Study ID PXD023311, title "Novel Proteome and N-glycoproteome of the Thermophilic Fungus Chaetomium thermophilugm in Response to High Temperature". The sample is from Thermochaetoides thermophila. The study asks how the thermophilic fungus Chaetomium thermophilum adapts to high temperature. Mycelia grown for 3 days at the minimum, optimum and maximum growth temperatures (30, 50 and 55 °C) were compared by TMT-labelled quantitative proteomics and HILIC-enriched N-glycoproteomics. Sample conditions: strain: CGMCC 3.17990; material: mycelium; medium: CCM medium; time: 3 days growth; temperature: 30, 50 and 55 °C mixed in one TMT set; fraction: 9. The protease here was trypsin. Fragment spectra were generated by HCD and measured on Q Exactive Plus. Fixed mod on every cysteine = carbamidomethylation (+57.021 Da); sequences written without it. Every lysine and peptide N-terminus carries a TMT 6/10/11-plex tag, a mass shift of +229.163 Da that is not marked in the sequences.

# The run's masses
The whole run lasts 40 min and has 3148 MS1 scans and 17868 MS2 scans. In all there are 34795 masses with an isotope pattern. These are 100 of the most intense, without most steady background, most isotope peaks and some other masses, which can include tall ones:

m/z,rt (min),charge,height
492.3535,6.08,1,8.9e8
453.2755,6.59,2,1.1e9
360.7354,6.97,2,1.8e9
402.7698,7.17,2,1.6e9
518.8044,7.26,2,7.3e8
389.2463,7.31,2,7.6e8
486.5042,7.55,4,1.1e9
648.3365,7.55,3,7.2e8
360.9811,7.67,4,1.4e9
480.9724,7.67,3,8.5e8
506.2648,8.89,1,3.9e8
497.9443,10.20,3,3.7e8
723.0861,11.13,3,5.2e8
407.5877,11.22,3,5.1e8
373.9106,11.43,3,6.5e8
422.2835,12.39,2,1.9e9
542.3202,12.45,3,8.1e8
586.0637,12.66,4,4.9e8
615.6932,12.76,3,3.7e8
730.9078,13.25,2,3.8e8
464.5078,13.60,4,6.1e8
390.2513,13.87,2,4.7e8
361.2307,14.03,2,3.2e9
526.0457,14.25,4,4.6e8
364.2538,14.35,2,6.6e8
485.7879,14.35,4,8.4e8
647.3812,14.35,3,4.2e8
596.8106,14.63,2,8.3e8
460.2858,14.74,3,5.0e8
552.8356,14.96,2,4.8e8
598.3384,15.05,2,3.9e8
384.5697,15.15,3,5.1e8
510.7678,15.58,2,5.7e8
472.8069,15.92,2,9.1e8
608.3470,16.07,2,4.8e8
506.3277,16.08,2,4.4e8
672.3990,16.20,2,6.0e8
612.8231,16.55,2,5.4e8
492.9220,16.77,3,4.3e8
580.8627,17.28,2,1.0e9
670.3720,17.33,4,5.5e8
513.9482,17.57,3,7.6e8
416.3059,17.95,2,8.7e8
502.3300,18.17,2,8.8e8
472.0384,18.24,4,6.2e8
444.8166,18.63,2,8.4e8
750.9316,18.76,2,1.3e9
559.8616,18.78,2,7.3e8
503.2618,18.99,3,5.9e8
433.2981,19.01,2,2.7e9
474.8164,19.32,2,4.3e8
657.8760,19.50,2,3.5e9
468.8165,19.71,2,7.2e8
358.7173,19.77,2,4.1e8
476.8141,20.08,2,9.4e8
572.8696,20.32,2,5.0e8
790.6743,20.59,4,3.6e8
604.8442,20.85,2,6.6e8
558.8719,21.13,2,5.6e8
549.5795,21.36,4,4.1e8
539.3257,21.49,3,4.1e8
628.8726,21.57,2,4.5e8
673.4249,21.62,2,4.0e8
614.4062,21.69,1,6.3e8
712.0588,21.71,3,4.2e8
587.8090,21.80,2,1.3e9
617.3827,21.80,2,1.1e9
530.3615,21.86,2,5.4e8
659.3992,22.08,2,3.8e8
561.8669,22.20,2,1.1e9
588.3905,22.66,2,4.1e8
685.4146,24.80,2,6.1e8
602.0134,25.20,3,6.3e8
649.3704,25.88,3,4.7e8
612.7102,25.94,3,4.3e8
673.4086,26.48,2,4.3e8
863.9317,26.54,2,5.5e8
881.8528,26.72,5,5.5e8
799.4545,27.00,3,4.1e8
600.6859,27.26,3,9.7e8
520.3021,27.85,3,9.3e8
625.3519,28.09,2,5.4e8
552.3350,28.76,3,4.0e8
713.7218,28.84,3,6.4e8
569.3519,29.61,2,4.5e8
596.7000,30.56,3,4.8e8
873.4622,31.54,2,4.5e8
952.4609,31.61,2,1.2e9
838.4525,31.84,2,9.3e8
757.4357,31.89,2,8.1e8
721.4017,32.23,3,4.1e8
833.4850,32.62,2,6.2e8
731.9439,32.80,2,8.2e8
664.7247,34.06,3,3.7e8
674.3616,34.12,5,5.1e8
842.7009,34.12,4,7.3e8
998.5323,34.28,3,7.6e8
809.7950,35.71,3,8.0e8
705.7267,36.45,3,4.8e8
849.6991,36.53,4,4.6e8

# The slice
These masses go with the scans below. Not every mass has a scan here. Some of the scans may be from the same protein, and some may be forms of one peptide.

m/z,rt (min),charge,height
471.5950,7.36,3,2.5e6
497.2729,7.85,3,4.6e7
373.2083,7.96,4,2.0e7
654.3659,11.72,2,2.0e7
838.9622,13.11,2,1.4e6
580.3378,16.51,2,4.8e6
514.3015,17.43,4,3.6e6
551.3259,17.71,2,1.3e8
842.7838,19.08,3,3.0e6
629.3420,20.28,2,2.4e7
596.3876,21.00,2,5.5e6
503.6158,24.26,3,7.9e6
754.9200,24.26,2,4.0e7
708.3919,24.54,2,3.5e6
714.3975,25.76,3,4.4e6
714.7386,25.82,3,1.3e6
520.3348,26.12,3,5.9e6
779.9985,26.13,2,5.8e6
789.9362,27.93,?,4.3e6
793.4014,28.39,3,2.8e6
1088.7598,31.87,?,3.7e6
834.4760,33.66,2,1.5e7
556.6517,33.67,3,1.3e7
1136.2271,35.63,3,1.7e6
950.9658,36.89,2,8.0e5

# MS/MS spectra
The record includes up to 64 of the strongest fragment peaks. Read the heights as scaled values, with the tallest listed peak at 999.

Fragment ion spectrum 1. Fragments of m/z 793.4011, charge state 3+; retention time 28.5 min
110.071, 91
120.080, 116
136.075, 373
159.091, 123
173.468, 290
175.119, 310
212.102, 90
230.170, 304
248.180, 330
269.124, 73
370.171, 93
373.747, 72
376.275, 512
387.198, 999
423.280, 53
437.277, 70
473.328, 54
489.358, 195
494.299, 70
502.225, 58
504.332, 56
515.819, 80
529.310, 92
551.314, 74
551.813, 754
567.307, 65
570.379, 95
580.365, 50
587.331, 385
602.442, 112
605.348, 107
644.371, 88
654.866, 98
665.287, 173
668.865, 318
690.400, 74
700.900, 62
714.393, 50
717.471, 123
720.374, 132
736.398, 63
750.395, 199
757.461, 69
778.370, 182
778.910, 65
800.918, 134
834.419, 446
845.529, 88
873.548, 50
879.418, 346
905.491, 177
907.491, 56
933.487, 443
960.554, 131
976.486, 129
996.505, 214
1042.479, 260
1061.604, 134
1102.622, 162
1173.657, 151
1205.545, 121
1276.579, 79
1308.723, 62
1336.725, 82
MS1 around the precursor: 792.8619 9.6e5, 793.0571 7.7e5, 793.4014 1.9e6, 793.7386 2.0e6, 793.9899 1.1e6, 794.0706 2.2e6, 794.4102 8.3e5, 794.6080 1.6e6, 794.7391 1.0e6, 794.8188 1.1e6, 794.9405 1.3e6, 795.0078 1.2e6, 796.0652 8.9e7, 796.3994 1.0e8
Candidate: RFQLVNDAYYTLYDPDR (0.99)
Source protein: J domain-containing protein (CTHT_0059270, G0SD81, Chaetomium thermophilum)
What each peak is: 387.198: y3; 551.813: b7++; 587.331: b8++; 136.075: Imm-Y; 879.418: y7; 668.865: b9++; 175.119: y1; 230.170: cleaved tag; 1042.479: y8; 996.505: b14++; 750.395: b10++; 778.370: y6; 665.287: y5; 1102.622: b7; 1173.657: b8; 800.918: b11++; 1205.545: y9; 120.080: Imm-F; 370.171: y3-NH3; 644.371: b3-NH3; 1336.725: b9; 1276.579: y10; 494.299: b6++; 437.277: b5++; 757.461: b4-NH3; 1308.723: a9; 502.225: y4; 873.548: b5

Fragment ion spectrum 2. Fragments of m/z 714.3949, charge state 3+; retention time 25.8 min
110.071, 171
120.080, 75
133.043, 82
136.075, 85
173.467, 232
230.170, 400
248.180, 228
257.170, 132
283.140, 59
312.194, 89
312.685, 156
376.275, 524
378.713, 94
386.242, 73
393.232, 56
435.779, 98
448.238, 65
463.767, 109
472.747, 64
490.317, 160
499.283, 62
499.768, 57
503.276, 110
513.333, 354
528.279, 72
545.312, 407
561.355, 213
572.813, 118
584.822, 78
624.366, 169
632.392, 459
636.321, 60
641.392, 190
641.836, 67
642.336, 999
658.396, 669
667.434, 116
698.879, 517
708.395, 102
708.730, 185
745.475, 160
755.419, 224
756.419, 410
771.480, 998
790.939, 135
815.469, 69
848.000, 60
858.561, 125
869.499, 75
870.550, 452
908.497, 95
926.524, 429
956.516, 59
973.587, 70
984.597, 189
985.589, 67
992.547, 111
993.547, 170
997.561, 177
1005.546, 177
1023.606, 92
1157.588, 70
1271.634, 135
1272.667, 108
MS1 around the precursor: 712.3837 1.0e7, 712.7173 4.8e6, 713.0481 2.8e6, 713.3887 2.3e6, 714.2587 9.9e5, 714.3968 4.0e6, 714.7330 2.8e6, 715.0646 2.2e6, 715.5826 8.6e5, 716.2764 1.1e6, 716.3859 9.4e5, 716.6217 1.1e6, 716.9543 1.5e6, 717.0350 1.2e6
Candidate: SIDILVNCAGLDQHK (0.99)
Source protein: 3-oxoacyl-acyl carrier protein reductase-like protein (CTHT_0001760, G0RZ55, Chaetomium thermophilum)
What each peak is: 771.480: b5; 658.396: b4; 376.275: y1; 870.550: b6; 926.524: y6; 756.419: y4; 545.312: b3; 230.170: cleaved tag; 513.333: y2; 641.392: y3; 984.597: b7; 708.730: parent-H2O+++ iso1; 997.561: y7; 110.071: Imm-H; 624.366: y3-NH3; 312.685: y3-NH3++; 1271.634: y9; 257.170: y2++; 463.767: y6++; 708.395: parent-H2O+++; 378.713: y4++; 133.043: Imm-C(cam); 869.499: y5; 1157.588: y8; 499.283: y7++; 636.321: y9++

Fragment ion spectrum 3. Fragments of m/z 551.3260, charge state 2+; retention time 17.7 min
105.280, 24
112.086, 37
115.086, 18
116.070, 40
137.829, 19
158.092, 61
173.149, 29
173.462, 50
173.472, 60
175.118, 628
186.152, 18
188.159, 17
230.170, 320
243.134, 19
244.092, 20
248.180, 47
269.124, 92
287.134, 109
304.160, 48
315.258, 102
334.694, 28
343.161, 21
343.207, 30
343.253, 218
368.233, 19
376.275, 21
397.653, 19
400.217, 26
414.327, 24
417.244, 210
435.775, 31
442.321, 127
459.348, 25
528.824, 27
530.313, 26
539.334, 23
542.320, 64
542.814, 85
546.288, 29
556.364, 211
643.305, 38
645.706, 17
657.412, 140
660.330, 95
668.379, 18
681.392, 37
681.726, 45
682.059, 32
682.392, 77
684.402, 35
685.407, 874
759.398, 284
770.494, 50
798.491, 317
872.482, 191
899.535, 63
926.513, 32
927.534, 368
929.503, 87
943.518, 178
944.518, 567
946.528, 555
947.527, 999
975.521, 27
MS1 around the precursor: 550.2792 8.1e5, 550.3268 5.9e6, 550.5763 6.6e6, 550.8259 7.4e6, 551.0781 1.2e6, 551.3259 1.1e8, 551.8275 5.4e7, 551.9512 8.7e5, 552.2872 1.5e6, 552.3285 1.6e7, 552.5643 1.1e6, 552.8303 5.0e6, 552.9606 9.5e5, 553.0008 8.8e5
Candidate: LVNEIER (0.99)
Source protein: Superoxide dismutase (CTHT_0068710, G0SH51, Chaetomium thermophilum)
What each peak is: 685.407: b4; 175.118: y1; 927.534: b6; 230.170: cleaved tag; 798.491: b5; 759.398: y6; 343.253: b1; 556.364: b3; 417.244: y3; 657.412: a4; 442.321: b2; 287.134: y2-NH3; 315.258: a1; 660.330: y5; 542.814: parent-NH3++; 542.320: parent-H2O++; 899.535: a6; 158.092: y1-NH3; 770.494: a5; 304.160: y2; 643.305: y5-NH3; 112.086: Imm-R-NH3; 546.288: y4; 400.217: y3-NH3; 414.327: a2; 539.334: b3-NH3; 343.161: int(VNE); 244.092: int(NE); 243.134: int(EI); 668.379: b4-NH3

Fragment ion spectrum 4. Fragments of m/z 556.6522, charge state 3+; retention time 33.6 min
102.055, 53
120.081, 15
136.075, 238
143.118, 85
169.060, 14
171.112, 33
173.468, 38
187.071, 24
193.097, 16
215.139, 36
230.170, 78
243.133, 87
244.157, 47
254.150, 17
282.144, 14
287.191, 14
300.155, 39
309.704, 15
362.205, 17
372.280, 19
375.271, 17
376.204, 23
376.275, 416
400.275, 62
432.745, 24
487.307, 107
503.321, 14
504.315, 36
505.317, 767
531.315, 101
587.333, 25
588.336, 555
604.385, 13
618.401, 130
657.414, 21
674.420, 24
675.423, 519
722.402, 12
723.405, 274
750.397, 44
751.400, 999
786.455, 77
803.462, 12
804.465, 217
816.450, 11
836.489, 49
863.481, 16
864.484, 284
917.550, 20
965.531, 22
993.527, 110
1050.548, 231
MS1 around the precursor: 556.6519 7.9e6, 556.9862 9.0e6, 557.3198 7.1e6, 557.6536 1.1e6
Candidate: GLMGYLEGLEK (0.99)
Source protein: Riboflavin synthase (CTHT_0052740, G0SDR7, Chaetomium thermophilum)
What each peak is: 751.400: b5; 505.317: y2; 588.336: b4; 675.423: y4; 376.275: y1; 864.484: b6; 723.405: a5; 136.075: Imm-Y; 1050.548: b8; 804.465: y5; 618.401: y3; 993.527: b7; 487.307: y2-H2O; 531.315: b3; 243.133: int(LE); 143.118: int(GL-CO); 230.170: cleaved tag; 786.455: y5-H2O; 400.275: b2; 102.055: Imm-E; 836.489: a6; 244.157: y2-H2O++; 300.155: int(LEG); 215.139: int(LE-CO); 171.112: int(GL); 187.071: int(EG); 965.531: a7; 657.414: y4-H2O; 917.550: y6; 372.280: a2; 309.704: y3++; 287.191: b1; 282.144: int(LEG-H2O); 503.321: a3; 169.060: int(EG-H2O)

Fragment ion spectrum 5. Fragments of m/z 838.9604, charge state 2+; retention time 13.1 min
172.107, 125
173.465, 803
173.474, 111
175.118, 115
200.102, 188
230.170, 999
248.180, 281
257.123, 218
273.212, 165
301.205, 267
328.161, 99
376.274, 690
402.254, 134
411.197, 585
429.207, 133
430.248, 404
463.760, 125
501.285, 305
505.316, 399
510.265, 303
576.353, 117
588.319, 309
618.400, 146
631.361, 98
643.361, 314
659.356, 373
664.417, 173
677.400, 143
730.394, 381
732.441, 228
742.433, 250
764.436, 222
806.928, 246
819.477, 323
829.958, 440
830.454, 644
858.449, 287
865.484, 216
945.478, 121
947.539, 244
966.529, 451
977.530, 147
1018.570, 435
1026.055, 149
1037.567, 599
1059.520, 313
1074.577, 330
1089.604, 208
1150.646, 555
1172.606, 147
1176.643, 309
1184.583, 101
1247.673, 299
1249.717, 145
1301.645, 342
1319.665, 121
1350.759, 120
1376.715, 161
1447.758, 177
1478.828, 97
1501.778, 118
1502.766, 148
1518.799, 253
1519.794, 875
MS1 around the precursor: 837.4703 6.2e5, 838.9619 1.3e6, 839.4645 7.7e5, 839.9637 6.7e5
Candidate: AEASAAQSNLEK (0.99)
Source protein: Nuclear distribution protein nudE-like protein (CTHT_0021680, G0S3L4, Chaetomium thermophilum)
What each peak is: 230.170: cleaved tag; 376.274: y1; 830.454: parent-NH3++; 829.958: parent-H2O++; 1018.570: y7; 430.248: b2; 505.316: y2; 730.394: b6; 659.356: b5; 1301.645: b11; 819.477: y5; 1059.520: b9; 588.319: b4; 1176.643: y9; 501.285: b3; 1247.673: y10; 858.449: b7; 301.205: b1; 947.539: y6; 732.441: y4; 1089.604: y8; 200.102: int(AQ); 273.212: a1; 1376.715: y11; 1172.606: b10; 618.400: y3; 402.254: a2; 172.107: int(AQ-CO); 945.478: b8; 631.361: a5

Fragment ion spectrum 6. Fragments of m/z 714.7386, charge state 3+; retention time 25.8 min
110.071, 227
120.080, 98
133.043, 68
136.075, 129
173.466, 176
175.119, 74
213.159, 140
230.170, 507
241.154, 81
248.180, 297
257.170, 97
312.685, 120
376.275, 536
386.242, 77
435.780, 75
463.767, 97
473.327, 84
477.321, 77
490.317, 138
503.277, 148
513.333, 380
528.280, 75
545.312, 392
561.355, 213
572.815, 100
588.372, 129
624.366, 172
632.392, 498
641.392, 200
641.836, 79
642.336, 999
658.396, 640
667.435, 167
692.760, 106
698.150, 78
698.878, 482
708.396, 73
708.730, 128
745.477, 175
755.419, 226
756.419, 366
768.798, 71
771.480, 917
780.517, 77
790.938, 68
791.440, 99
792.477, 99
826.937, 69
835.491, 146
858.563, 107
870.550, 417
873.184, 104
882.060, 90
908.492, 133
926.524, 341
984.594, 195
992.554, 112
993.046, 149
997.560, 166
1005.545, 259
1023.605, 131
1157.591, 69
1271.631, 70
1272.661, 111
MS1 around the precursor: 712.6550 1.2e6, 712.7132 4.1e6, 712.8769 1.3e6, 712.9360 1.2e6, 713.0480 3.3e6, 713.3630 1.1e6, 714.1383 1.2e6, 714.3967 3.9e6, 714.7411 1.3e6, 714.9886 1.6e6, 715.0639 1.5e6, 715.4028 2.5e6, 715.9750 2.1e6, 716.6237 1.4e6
Candidate: SIDILVNCAGLDQHK selected as M+1 (0.90)
Source protein: 3-oxoacyl-acyl carrier protein reductase-like protein (CTHT_0001760, G0RZ55, Chaetomium thermophilum)
What each peak is: 771.480: b5; 658.396: b4; 376.275: y1; 230.170: cleaved tag; 870.550: b6; 545.312: b3; 513.333: y2; 756.419: y4; 926.524: y6; 110.071: Imm-H; 641.392: y3; 984.594: b7; 624.366: y3-NH3; 997.560: y7; 213.159: int(LV); 708.730: parent-H2O+++ iso1; 312.685: y3-NH3++; 257.170: y2++; 463.767: y6++; 708.396: parent-H2O+++; 1271.631: y9; 1157.591: y8; 133.043: Imm-C(cam)

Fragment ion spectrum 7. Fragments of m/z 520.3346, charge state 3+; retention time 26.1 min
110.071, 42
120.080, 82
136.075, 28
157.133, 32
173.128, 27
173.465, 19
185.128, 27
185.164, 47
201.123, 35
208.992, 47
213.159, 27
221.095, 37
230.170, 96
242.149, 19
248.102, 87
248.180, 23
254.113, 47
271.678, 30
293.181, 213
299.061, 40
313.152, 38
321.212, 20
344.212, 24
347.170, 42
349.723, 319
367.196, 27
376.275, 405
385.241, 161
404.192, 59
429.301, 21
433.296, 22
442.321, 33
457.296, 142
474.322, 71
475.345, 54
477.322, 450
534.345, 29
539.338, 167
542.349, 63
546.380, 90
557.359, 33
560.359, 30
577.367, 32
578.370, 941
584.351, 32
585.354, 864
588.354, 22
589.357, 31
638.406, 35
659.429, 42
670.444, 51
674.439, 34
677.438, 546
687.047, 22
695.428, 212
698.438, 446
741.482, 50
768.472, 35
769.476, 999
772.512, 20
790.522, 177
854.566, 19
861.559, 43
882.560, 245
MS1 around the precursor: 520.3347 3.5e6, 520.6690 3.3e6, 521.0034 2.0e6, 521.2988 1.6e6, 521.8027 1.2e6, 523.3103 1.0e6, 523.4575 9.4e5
Candidate: GGLQLAIVTTK (0.99)
Source protein: Superoxide dismutase (CTHT_0068710, G0SH51, Chaetomium thermophilum)
What each peak is: 769.476: b6; 578.370: y3; 585.354: b4; 677.438: y4; 477.322: y2; 698.438: b5; 376.275: y1; 882.560: b7; 790.522: y5; 385.241: int(AIVT); 457.296: b3; 230.170: cleaved tag; 670.444: a5; 741.482: a6; 185.164: int(IV-CO); 861.559: y6; 659.429: y4-H2O; 201.123: int(VT); 557.359: a4; 157.133: int(LA-CO); 560.359: y3-H2O; 185.128: int(LA); 213.159: int(IV); 173.128: int(VT-CO); 344.212: b2; 429.301: a3; 772.512: y5-H2O; 242.149: int(LQ); 854.566: a7

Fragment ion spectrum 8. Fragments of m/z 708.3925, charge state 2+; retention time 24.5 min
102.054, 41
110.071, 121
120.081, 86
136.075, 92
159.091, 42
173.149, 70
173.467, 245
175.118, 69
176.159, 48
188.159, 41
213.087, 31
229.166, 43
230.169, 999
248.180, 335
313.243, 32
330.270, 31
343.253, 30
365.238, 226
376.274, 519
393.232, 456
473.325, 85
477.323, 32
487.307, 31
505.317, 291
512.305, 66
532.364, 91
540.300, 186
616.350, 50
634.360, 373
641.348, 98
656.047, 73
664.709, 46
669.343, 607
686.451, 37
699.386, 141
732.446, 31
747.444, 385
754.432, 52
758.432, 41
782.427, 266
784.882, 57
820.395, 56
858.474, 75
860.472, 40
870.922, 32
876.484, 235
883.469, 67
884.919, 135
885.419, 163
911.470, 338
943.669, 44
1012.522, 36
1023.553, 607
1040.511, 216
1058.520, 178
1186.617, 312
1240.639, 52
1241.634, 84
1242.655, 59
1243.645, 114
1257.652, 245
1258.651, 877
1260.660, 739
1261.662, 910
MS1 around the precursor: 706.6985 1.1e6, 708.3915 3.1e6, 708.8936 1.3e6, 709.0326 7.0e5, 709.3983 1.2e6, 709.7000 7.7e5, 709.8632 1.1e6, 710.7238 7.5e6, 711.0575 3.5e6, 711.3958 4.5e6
Candidate: YFEIEEK (0.99)
Source protein: Glutamate decarboxylase (CTHT_0015750, G0S226, Chaetomium thermophilum)
What each peak is: 230.169: cleaved tag; 669.343: b3; 1023.553: y6; 376.274: y1; 393.232: b1; 747.444: y4; 634.360: y3; 911.470: b5; 505.317: y2; 782.427: b4; 876.484: y5; 365.238: a1; 1040.511: b6; 540.300: b2; 699.386: parent-H2O++; 641.348: a3; 136.075: Imm-Y; 120.081: Imm-F; 858.474: y5-H2O; 883.469: a5; 512.305: a2; 754.432: a4; 616.350: y3-H2O; 102.054: Imm-E; 1012.522: a6; 487.307: y2-H2O

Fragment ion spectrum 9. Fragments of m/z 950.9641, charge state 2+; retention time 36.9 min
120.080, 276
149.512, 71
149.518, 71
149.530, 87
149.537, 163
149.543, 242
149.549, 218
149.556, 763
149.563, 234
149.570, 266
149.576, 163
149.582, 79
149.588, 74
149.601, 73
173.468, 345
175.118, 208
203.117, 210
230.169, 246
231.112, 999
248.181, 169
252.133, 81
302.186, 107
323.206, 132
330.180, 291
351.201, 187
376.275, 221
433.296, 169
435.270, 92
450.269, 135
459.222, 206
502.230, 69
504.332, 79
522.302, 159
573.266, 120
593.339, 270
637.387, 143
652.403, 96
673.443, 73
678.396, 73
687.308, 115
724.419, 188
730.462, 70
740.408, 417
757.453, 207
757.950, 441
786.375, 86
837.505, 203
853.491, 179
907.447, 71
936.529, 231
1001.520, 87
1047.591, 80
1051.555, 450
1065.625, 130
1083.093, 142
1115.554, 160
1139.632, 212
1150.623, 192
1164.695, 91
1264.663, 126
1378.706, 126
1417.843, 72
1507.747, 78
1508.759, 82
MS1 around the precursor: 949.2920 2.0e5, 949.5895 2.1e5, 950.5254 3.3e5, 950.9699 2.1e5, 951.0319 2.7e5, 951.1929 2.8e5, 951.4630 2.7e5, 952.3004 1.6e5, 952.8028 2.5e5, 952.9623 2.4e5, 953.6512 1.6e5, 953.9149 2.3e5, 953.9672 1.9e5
Candidate: unknown

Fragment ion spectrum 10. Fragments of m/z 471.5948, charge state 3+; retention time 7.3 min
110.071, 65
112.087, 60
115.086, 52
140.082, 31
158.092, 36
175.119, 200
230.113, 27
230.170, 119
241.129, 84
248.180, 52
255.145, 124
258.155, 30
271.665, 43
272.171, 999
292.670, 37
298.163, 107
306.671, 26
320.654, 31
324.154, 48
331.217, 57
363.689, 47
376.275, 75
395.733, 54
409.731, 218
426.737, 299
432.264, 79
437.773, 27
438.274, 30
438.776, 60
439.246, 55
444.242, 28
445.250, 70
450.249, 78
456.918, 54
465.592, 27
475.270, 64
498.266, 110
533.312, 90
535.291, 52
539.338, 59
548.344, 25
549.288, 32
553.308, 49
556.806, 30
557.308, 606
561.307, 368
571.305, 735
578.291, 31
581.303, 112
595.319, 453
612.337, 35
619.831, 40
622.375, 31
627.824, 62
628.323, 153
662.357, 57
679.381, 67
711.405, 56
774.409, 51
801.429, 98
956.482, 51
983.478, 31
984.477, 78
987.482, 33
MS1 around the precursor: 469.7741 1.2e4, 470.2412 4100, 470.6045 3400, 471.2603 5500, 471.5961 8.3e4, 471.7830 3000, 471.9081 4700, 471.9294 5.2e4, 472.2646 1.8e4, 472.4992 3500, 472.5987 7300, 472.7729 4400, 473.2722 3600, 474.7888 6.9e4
Candidate: TTETRPPEPR (0.99)
Source protein: Nuclear distribution protein nudE-like protein (CTHT_0021680, G0S3L4, Chaetomium thermophilum)
What each peak is: 272.171: y2; 571.305: b8++; 595.319: y5; 561.307: b3; 426.737: y7++; 409.731: b5++; 175.119: y1; 255.145: y2-NH3; 230.170: cleaved tag; 498.266: y4; 298.163: y5++; 801.429: b5-NH3; 533.312: a3; 432.264: b2; 112.087: Imm-R-NH3; 331.217: b1; 662.357: b4; 324.154: int(PPE); 619.831: b9++; 158.092: y1-NH3; 578.291: y5-NH3; 258.155: int(TR); 465.592: parent-H2O+++

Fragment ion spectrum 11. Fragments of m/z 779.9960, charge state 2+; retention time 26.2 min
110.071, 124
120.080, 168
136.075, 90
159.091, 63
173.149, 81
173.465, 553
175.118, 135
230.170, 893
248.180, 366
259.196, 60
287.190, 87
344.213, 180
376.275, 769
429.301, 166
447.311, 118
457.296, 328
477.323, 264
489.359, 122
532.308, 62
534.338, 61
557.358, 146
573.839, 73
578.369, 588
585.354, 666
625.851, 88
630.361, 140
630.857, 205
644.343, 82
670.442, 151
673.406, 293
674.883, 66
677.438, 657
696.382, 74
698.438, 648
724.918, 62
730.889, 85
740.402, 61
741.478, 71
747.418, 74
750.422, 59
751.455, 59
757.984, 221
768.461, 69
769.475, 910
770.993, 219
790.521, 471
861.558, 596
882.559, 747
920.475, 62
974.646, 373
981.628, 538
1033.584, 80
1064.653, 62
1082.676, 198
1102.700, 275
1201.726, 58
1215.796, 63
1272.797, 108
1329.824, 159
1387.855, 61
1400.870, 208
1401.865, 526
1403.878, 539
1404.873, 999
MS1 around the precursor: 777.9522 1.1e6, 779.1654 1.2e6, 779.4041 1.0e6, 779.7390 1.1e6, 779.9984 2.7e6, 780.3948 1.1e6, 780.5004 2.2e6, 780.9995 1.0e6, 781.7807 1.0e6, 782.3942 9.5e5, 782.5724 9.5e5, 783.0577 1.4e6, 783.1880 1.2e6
The same neutral mass as scan 7, in a different charge state and at about the same time. Shared peaks include that scan's b6, b7, y1, y2, y3, y4, y5 and y6.
Candidate: GGLQLAIVTTK (0.99)
Source protein: Superoxide dismutase (CTHT_0068710, G0SH51, Chaetomium thermophilum)
What each peak is: 769.475: b6; 230.170: cleaved tag; 376.275: y1; 882.559: b7; 585.354: b4; 677.438: y4; 698.438: b5; 861.558: y6; 578.369: y3; 981.628: b8; 790.521: y5; 974.646: y7; 457.296: b3; 1102.700: y8; 477.323: y2; 770.993: parent-H2O++; 1082.676: b9; 344.213: b2; 429.301: a3; 670.442: a5; 557.358: a4; 1272.797: y10; 287.190: b1; 741.478: a6; 259.196: a1

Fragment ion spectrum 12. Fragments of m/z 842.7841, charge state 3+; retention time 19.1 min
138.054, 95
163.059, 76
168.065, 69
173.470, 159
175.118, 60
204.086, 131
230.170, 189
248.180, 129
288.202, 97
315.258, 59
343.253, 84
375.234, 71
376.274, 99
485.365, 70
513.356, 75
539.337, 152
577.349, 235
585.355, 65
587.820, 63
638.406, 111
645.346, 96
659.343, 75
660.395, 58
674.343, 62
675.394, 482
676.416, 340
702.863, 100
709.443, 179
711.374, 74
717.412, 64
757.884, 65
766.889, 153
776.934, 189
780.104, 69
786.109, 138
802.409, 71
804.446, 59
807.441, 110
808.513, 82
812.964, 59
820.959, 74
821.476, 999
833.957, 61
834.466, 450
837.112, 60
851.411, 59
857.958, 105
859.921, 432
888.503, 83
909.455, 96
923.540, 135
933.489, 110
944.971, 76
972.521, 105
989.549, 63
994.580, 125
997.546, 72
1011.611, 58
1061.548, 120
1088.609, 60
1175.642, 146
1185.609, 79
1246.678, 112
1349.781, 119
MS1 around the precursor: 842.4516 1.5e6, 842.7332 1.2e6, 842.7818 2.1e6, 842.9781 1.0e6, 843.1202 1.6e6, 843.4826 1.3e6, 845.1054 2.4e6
Candidate: not identified

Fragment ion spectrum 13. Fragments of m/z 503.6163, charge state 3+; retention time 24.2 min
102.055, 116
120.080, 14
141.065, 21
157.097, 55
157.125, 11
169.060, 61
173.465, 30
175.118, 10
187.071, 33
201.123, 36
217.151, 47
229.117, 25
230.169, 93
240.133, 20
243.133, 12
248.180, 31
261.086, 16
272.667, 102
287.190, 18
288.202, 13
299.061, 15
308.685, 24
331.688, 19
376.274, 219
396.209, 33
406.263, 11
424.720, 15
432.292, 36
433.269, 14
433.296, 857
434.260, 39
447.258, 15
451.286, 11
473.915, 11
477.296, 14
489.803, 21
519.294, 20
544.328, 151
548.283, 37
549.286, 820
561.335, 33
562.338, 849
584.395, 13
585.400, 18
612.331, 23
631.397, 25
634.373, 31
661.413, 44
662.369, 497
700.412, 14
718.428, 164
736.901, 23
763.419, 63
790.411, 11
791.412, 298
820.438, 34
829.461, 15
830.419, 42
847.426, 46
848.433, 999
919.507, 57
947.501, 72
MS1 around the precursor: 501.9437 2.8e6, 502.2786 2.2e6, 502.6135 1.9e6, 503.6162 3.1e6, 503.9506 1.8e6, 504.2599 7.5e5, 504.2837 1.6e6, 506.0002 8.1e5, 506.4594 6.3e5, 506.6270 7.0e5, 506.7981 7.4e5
Candidate: GFDIEGVEGK (0.99)
Source protein: Phosphotransferase (CTHT_0057190, G0SCG9, Chaetomium thermophilum)
What each peak is: 848.433: b6; 433.296: y2; 562.338: y3; 549.286: b3; 662.369: b4; 791.412: b5; 376.274: y1; 718.428: y5; 544.328: y3-H2O; 102.055: Imm-E; 272.667: y3-H2O++; 230.169: cleaved tag; 947.501: b7; 763.419: a5; 169.060: int(EG-H2O); 919.507: a7; 157.097: int(GV); 217.151: y2++; 830.419: b6-H2O; 434.260: b2; 201.123: int(DI-CO); 820.438: a6; 187.071: int(EG); 634.373: a4; 229.117: int(DI); 287.190: b1; 829.461: y6-H2O; 120.080: Imm-F; 700.412: y5-H2O; 243.133: int(IE); 406.263: a2

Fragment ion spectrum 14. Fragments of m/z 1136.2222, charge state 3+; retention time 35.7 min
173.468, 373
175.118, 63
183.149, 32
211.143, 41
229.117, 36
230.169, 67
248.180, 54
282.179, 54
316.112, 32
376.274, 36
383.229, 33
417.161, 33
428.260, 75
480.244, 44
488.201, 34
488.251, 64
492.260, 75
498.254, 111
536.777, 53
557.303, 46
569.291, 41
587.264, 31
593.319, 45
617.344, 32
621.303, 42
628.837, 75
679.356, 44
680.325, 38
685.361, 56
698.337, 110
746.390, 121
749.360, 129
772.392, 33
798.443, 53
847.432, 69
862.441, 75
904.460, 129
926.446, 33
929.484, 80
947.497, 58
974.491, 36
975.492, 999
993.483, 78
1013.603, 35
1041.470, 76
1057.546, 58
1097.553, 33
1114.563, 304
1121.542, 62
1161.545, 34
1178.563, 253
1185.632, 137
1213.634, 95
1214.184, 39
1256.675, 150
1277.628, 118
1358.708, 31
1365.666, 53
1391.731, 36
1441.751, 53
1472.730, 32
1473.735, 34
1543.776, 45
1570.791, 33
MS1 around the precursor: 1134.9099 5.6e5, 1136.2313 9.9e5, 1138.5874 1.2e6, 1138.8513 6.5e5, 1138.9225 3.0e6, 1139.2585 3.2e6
Candidate: TQSAETGAPLATDAEVEDLVGQMIQEGM(+15.99)LR selected as M+1 (0.99)
Source protein: COP9 signalosome complex subunit 3 N-terminal helical repeats domain-containing protein (CTHT_0051750, G0SDH0, Chaetomium thermophilum)
What each peak is: 975.492: b8; 1114.563: y10-CH4SO; 1178.563: y10; 1256.675: b11; 1185.632: b10; 749.360: y6; 904.460: b7; 746.390: b5; 1277.628: y11; 498.254: int(PLATD); 1213.634: y11-CH4SO; 929.484: y8-CH4SO; 993.483: y8; 862.441: y7; 428.260: y4-CH4SO; 492.260: y4; 847.432: b6; 230.169: cleaved tag; 175.118: y1; 1121.542: y9; 1057.546: y9-CH4SO; 947.497: a8; 685.361: y6-CH4SO; 282.179: int(APL); 1441.751: y13-CH4SO; 798.443: y7-CH4SO; 557.303: y5-CH4SO; 1543.776: b14; 621.303: y5; 211.143: int(PL); 569.291: int(PLATDA); 229.117: int(EV); 1473.735: b13 iso1; 1161.545: y10-NH3; 383.229: int(PLAT); 1570.791: y14-CH4SO; 417.161: int(TDAE); 617.344: b4; 1472.730: b13; 183.149: int(PL-CO); 316.112: int(DAE)

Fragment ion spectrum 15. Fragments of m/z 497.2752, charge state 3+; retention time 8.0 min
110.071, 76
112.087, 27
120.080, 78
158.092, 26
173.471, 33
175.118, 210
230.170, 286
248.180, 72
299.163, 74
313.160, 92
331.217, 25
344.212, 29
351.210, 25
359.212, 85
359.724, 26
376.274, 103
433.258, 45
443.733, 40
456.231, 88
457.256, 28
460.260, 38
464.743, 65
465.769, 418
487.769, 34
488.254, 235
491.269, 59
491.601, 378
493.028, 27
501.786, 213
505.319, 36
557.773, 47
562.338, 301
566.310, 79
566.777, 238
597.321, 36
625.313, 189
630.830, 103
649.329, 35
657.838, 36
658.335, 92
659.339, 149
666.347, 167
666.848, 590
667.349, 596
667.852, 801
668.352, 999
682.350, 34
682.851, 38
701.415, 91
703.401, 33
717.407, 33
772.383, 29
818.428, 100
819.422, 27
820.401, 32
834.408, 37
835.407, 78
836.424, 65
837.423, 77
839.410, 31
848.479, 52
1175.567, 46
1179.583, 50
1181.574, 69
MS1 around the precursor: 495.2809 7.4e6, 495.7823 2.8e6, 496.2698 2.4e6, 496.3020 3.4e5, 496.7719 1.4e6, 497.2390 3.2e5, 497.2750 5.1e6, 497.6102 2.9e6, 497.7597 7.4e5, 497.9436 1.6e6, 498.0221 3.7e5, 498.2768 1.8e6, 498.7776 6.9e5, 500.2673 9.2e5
Candidate: EEHFRGEK (0.99)
Source protein: NADH-ubiquinone oxidoreductase B14 subunit-like protein (CTHT_0023140, G0S4Q3, Chaetomium thermophilum)
What each peak is: 491.601: parent-NH3+++; 562.338: y3; 230.170: cleaved tag; 488.254: b2; 501.786: y6++; 625.313: b3; 376.274: y1; 313.160: b3++; 701.415: y4-NH3; 456.231: b5-NH3++; 359.212: b1; 566.310: y7++; 120.080: Imm-F; 110.071: Imm-H; 464.743: b5++; 491.269: parent-H2O+++; 848.479: y5-NH3; 557.773: b7++; 433.258: y5++; 460.260: a2; 597.321: a3; 505.319: y2; 772.383: b4; 112.087: Imm-R-NH3; 359.724: y4++; 351.210: y4-NH3++; 331.217: a1

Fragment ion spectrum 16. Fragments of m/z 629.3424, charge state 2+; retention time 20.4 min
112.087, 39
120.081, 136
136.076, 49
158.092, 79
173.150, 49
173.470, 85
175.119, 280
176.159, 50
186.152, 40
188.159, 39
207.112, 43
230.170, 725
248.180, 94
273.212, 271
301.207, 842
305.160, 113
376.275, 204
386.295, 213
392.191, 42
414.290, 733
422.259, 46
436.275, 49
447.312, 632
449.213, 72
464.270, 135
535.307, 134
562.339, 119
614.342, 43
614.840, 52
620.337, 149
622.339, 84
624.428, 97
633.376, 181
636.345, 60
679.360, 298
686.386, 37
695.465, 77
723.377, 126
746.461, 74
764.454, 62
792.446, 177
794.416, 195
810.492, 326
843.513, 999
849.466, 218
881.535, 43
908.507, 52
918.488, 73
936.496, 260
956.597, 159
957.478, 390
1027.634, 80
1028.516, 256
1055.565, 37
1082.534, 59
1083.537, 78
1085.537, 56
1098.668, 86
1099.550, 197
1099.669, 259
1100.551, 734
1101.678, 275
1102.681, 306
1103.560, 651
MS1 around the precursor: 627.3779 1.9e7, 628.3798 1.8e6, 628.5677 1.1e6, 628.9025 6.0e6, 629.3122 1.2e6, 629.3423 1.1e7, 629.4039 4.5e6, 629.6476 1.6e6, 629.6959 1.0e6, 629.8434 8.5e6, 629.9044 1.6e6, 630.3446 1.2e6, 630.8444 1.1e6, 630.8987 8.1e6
Candidate: AYASGLGSFR (0.99)
Source protein: Putative NGG1 interacting factor (CTHT_0016940, G0S2E4, Chaetomium thermophilum)
What each peak is: 301.207: b1; 230.170: cleaved tag; 957.478: y9; 679.360: b5; 175.119: y1; 273.212: a1; 936.496: b8; 849.466: b7; 794.416: y8; 792.446: b6; 620.337: parent-H2O++; 120.081: Imm-F; 464.270: b2; 535.307: b3; 723.377: y7; 305.160: y2-NH3; 622.339: b4; 158.092: y1-NH3; 918.488: b8-H2O; 449.213: y4-NH3; 764.454: a6; 636.345: y6; 908.507: a8; 436.275: a2; 136.076: Imm-Y; 392.191: y3-NH3; 112.087: Imm-R-NH3

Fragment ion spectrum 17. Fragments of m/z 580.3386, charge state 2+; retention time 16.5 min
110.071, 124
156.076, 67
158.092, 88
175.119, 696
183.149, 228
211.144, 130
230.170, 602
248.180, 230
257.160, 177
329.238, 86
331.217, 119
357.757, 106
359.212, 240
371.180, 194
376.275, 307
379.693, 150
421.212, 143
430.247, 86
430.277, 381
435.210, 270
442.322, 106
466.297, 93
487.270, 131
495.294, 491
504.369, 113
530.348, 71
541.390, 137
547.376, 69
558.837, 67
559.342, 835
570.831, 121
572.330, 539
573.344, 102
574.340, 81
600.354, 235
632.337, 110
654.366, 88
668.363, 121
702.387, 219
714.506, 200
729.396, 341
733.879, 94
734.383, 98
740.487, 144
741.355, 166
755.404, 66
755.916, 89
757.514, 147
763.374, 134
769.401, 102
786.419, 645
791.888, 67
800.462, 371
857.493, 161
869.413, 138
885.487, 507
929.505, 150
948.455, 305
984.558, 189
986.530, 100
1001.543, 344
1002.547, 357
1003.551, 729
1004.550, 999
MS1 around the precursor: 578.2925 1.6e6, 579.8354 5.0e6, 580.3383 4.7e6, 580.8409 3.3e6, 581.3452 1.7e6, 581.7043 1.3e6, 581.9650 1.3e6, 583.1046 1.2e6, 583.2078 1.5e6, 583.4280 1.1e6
Candidate: EAGLEGVVR selected as M+1 (0.99)
Source protein: Methyltransferase domain-containing protein (CTHT_0046990, G0S9S5, Chaetomium thermophilum)
What each peak is: 175.119: y1; 786.419: b6; 230.170: cleaved tag; 885.487: b7; 430.277: y4; 800.462: y8; 729.396: b5; 359.212: b1; 600.354: b4; 984.558: b8; 257.160: y2-NH3; 857.493: a7; 487.270: b3; 570.831: parent-H2O++; 331.217: a1; 158.092: y1-NH3; 430.247: b2

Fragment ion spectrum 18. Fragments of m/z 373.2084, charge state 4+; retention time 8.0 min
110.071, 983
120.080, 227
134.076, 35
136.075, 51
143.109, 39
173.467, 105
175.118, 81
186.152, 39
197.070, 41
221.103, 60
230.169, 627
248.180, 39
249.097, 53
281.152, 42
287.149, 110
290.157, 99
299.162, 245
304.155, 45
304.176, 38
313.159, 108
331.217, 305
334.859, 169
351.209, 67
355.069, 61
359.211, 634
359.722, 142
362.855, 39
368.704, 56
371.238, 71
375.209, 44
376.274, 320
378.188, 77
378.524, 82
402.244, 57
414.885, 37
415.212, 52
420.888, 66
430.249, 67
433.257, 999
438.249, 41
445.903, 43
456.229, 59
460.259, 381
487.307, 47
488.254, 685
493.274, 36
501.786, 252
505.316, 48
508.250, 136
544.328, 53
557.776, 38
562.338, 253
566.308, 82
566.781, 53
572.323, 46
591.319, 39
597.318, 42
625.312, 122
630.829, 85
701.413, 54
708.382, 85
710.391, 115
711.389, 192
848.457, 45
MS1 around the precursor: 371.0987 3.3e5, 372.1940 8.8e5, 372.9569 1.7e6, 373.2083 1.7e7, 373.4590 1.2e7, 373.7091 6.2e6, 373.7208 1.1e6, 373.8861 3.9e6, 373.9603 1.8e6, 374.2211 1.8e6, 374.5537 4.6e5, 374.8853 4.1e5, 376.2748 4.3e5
Same neutral mass as scan 15, at another charge and at about the same time. Shared peaks include scan 15's b7++, y1, y2, y3, y4++, y5++, y6++ and y7++.
Candidate: EEHFRGEK (0.99)
Source protein: NADH-ubiquinone oxidoreductase B14 subunit-like protein (CTHT_0023140, G0S4Q3, Chaetomium thermophilum)
What each peak is: 433.257: y5++; 110.071: Imm-H; 488.254: b2; 359.211: b1; 230.169: cleaved tag; 460.259: a2; 376.274: y1; 331.217: a1; 562.338: y3; 501.786: y6++; 120.080: Imm-F; 334.859: y6+++; 359.722: y4++; 625.312: b3; 313.159: b3++; 566.308: y7++; 351.209: y4-NH3++; 456.229: b5-NH3++; 368.704: parent-H2O++++; 701.413: y4-NH3; 544.328: y3-H2O; 505.316: y2; 487.307: y2-H2O; 304.155: b3-H2O++; 597.318: a3; 557.776: b7++; 304.176: int(FR); 493.274: y6-NH3++

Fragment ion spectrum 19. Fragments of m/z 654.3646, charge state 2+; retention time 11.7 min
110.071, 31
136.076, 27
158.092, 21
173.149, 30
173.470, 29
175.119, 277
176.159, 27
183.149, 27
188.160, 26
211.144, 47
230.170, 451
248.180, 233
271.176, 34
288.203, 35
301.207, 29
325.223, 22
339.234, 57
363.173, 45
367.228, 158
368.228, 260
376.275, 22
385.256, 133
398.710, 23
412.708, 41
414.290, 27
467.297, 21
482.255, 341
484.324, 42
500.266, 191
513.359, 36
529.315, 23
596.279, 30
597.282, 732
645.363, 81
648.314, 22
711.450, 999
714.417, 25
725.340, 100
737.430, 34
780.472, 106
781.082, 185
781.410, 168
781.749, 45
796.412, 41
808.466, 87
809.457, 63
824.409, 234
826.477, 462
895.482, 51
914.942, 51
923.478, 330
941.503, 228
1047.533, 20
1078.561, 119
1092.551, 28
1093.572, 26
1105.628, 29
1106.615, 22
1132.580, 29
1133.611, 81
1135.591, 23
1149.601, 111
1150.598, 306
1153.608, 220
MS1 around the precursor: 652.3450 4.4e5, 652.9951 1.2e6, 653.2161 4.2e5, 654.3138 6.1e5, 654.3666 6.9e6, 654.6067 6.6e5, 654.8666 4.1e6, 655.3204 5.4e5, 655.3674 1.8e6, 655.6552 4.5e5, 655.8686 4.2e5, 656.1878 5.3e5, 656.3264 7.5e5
Candidate: ALSCYVPLR (0.70)
Source protein: polynucleotide adenylyltransferase (CTHT_0029400, G0S852, Chaetomium thermophilum), if the peptide is right
What each peak is: 230.170: cleaved tag; 923.478: b6; 175.119: y1; 368.228: y3-NH3; 824.409: b5; 385.256: y3; 645.363: parent-H2O++; 1133.611: b8; 484.324: y4; 288.203: y2; 271.176: y2-NH3; 301.207: b1; 1105.628: a8; 414.290: b2; 136.076: Imm-Y; 158.092: y1-NH3; 467.297: y4-NH3

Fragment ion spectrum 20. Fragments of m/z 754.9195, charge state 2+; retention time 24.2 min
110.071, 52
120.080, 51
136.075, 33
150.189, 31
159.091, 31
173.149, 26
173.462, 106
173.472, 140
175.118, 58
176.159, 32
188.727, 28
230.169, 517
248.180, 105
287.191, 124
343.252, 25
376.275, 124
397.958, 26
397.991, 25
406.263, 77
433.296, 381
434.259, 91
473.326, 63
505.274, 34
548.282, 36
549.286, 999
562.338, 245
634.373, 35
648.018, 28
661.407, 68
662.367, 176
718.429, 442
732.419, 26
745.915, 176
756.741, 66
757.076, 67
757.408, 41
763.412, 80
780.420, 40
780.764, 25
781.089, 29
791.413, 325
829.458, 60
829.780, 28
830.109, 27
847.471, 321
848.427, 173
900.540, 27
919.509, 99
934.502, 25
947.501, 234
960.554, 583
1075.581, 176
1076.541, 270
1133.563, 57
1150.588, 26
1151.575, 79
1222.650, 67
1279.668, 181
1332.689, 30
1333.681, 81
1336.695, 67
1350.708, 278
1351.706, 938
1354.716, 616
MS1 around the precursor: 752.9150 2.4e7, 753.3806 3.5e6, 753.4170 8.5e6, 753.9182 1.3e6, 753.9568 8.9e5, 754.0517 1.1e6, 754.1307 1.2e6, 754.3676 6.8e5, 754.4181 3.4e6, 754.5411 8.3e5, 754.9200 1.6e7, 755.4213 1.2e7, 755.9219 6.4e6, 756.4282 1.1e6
The same neutral mass as scan 13, at another charge and at about the same time. Shared peaks include that scan's b4, b5, b6, b7, y1, y2, y3 and y5.
Candidate: GFDIEGVEGK (0.99)
Source protein: Phosphotransferase (CTHT_0057190, G0SCG9, Chaetomium thermophilum)
What each peak is: 549.286: b3; 960.554: y7; 230.169: cleaved tag; 718.429: y5; 433.296: y2; 791.413: b5; 847.471: y6; 1076.541: b8; 562.338: y3; 947.501: b7; 745.915: parent-H2O++; 1075.581: y8; 662.367: b4; 848.427: b6; 287.191: b1; 376.275: y1; 919.509: a7; 434.259: b2; 763.412: a5; 406.263: a2; 661.407: y4; 1222.650: y9; 829.458: y6-H2O; 1133.563: b9; 120.080: Imm-F; 634.373: a4

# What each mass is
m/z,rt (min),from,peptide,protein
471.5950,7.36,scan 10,TTETRPPEPR,Nuclear distribution protein nudE-like protein (G0S3L4)
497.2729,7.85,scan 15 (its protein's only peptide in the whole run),EEHFRGEK,NADH-ubiquinone oxidoreductase B14 subunit-like protein (G0S4Q3) (rests on one peptide)
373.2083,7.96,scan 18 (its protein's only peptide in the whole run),EEHFRGEK,NADH-ubiquinone oxidoreductase B14 subunit-like protein (G0S4Q3) (rests on one peptide)
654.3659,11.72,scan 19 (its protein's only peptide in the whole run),ALSCYVPLR (uncertain),"polynucleotide adenylyltransferase (G0S852), if the peptide is right (rests on one peptide)"
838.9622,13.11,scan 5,AEASAAQSNLEK,Nuclear distribution protein nudE-like protein (G0S3L4)
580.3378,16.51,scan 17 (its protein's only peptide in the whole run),EAGLEGVVR selected as M+1,Methyltransferase domain-containing protein (G0S9S5) (rests on one peptide)
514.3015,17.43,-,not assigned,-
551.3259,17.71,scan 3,LVNEIER,Superoxide dismutase (G0SH51)
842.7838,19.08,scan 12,not assigned,-
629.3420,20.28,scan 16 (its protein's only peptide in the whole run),AYASGLGSFR,Putative NGG1 interacting factor (G0S2E4) (rests on one peptide)
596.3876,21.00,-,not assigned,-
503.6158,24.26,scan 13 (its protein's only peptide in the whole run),GFDIEGVEGK,Phosphotransferase (G0SCG9) (rests on one peptide)
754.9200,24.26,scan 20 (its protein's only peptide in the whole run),GFDIEGVEGK,Phosphotransferase (G0SCG9) (rests on one peptide)
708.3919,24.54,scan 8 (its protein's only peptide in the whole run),YFEIEEK,Glutamate decarboxylase (G0S226) (rests on one peptide)
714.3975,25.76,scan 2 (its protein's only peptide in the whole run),SIDILVNCAGLDQHK,3-oxoacyl-acyl carrier protein reductase-like protein (G0RZ55) (rests on one peptide)
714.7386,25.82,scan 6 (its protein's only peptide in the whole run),SIDILVNCAGLDQHK selected as M+1,3-oxoacyl-acyl carrier protein reductase-like protein (G0RZ55) (rests on one peptide)
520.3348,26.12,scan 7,GGLQLAIVTTK,Superoxide dismutase (G0SH51)
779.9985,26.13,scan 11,GGLQLAIVTTK,Superoxide dismutase (G0SH51)
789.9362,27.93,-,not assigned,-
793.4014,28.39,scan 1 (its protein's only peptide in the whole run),RFQLVNDAYYTLYDPDR,J domain-containing protein (G0SD81) (rests on one peptide)
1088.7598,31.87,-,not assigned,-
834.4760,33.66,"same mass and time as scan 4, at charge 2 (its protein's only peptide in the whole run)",GLMGYLEGLEK,Riboflavin synthase (G0SDR7) (rests on one peptide)
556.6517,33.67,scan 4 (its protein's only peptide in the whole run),GLMGYLEGLEK,Riboflavin synthase (G0SDR7) (rests on one peptide)
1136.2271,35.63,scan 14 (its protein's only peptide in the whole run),TQSAETGAPLATDAEVEDLVGQMIQEGM(+15.99)LR selected as M+1,COP9 signalosome complex subunit 3 N-terminal helical repeats domain-containing protein (G0SDH0) (rests on one peptide)
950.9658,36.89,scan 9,not assigned,-

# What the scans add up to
- Scans 3, 7 and 11: 2 peptides of Superoxide dismutase (CTHT_0068710, G0SH51, Chaetomium thermophilum). These scans cover residues 131-137 and 172-182 of its 242 residues.
- Scans 5 and 10: 2 peptides of Nuclear distribution protein nudE-like protein (CTHT_0021680, G0S3L4, Chaetomium thermophilum). These scans cover residues 84-95 and 312-321 of its 668 residues.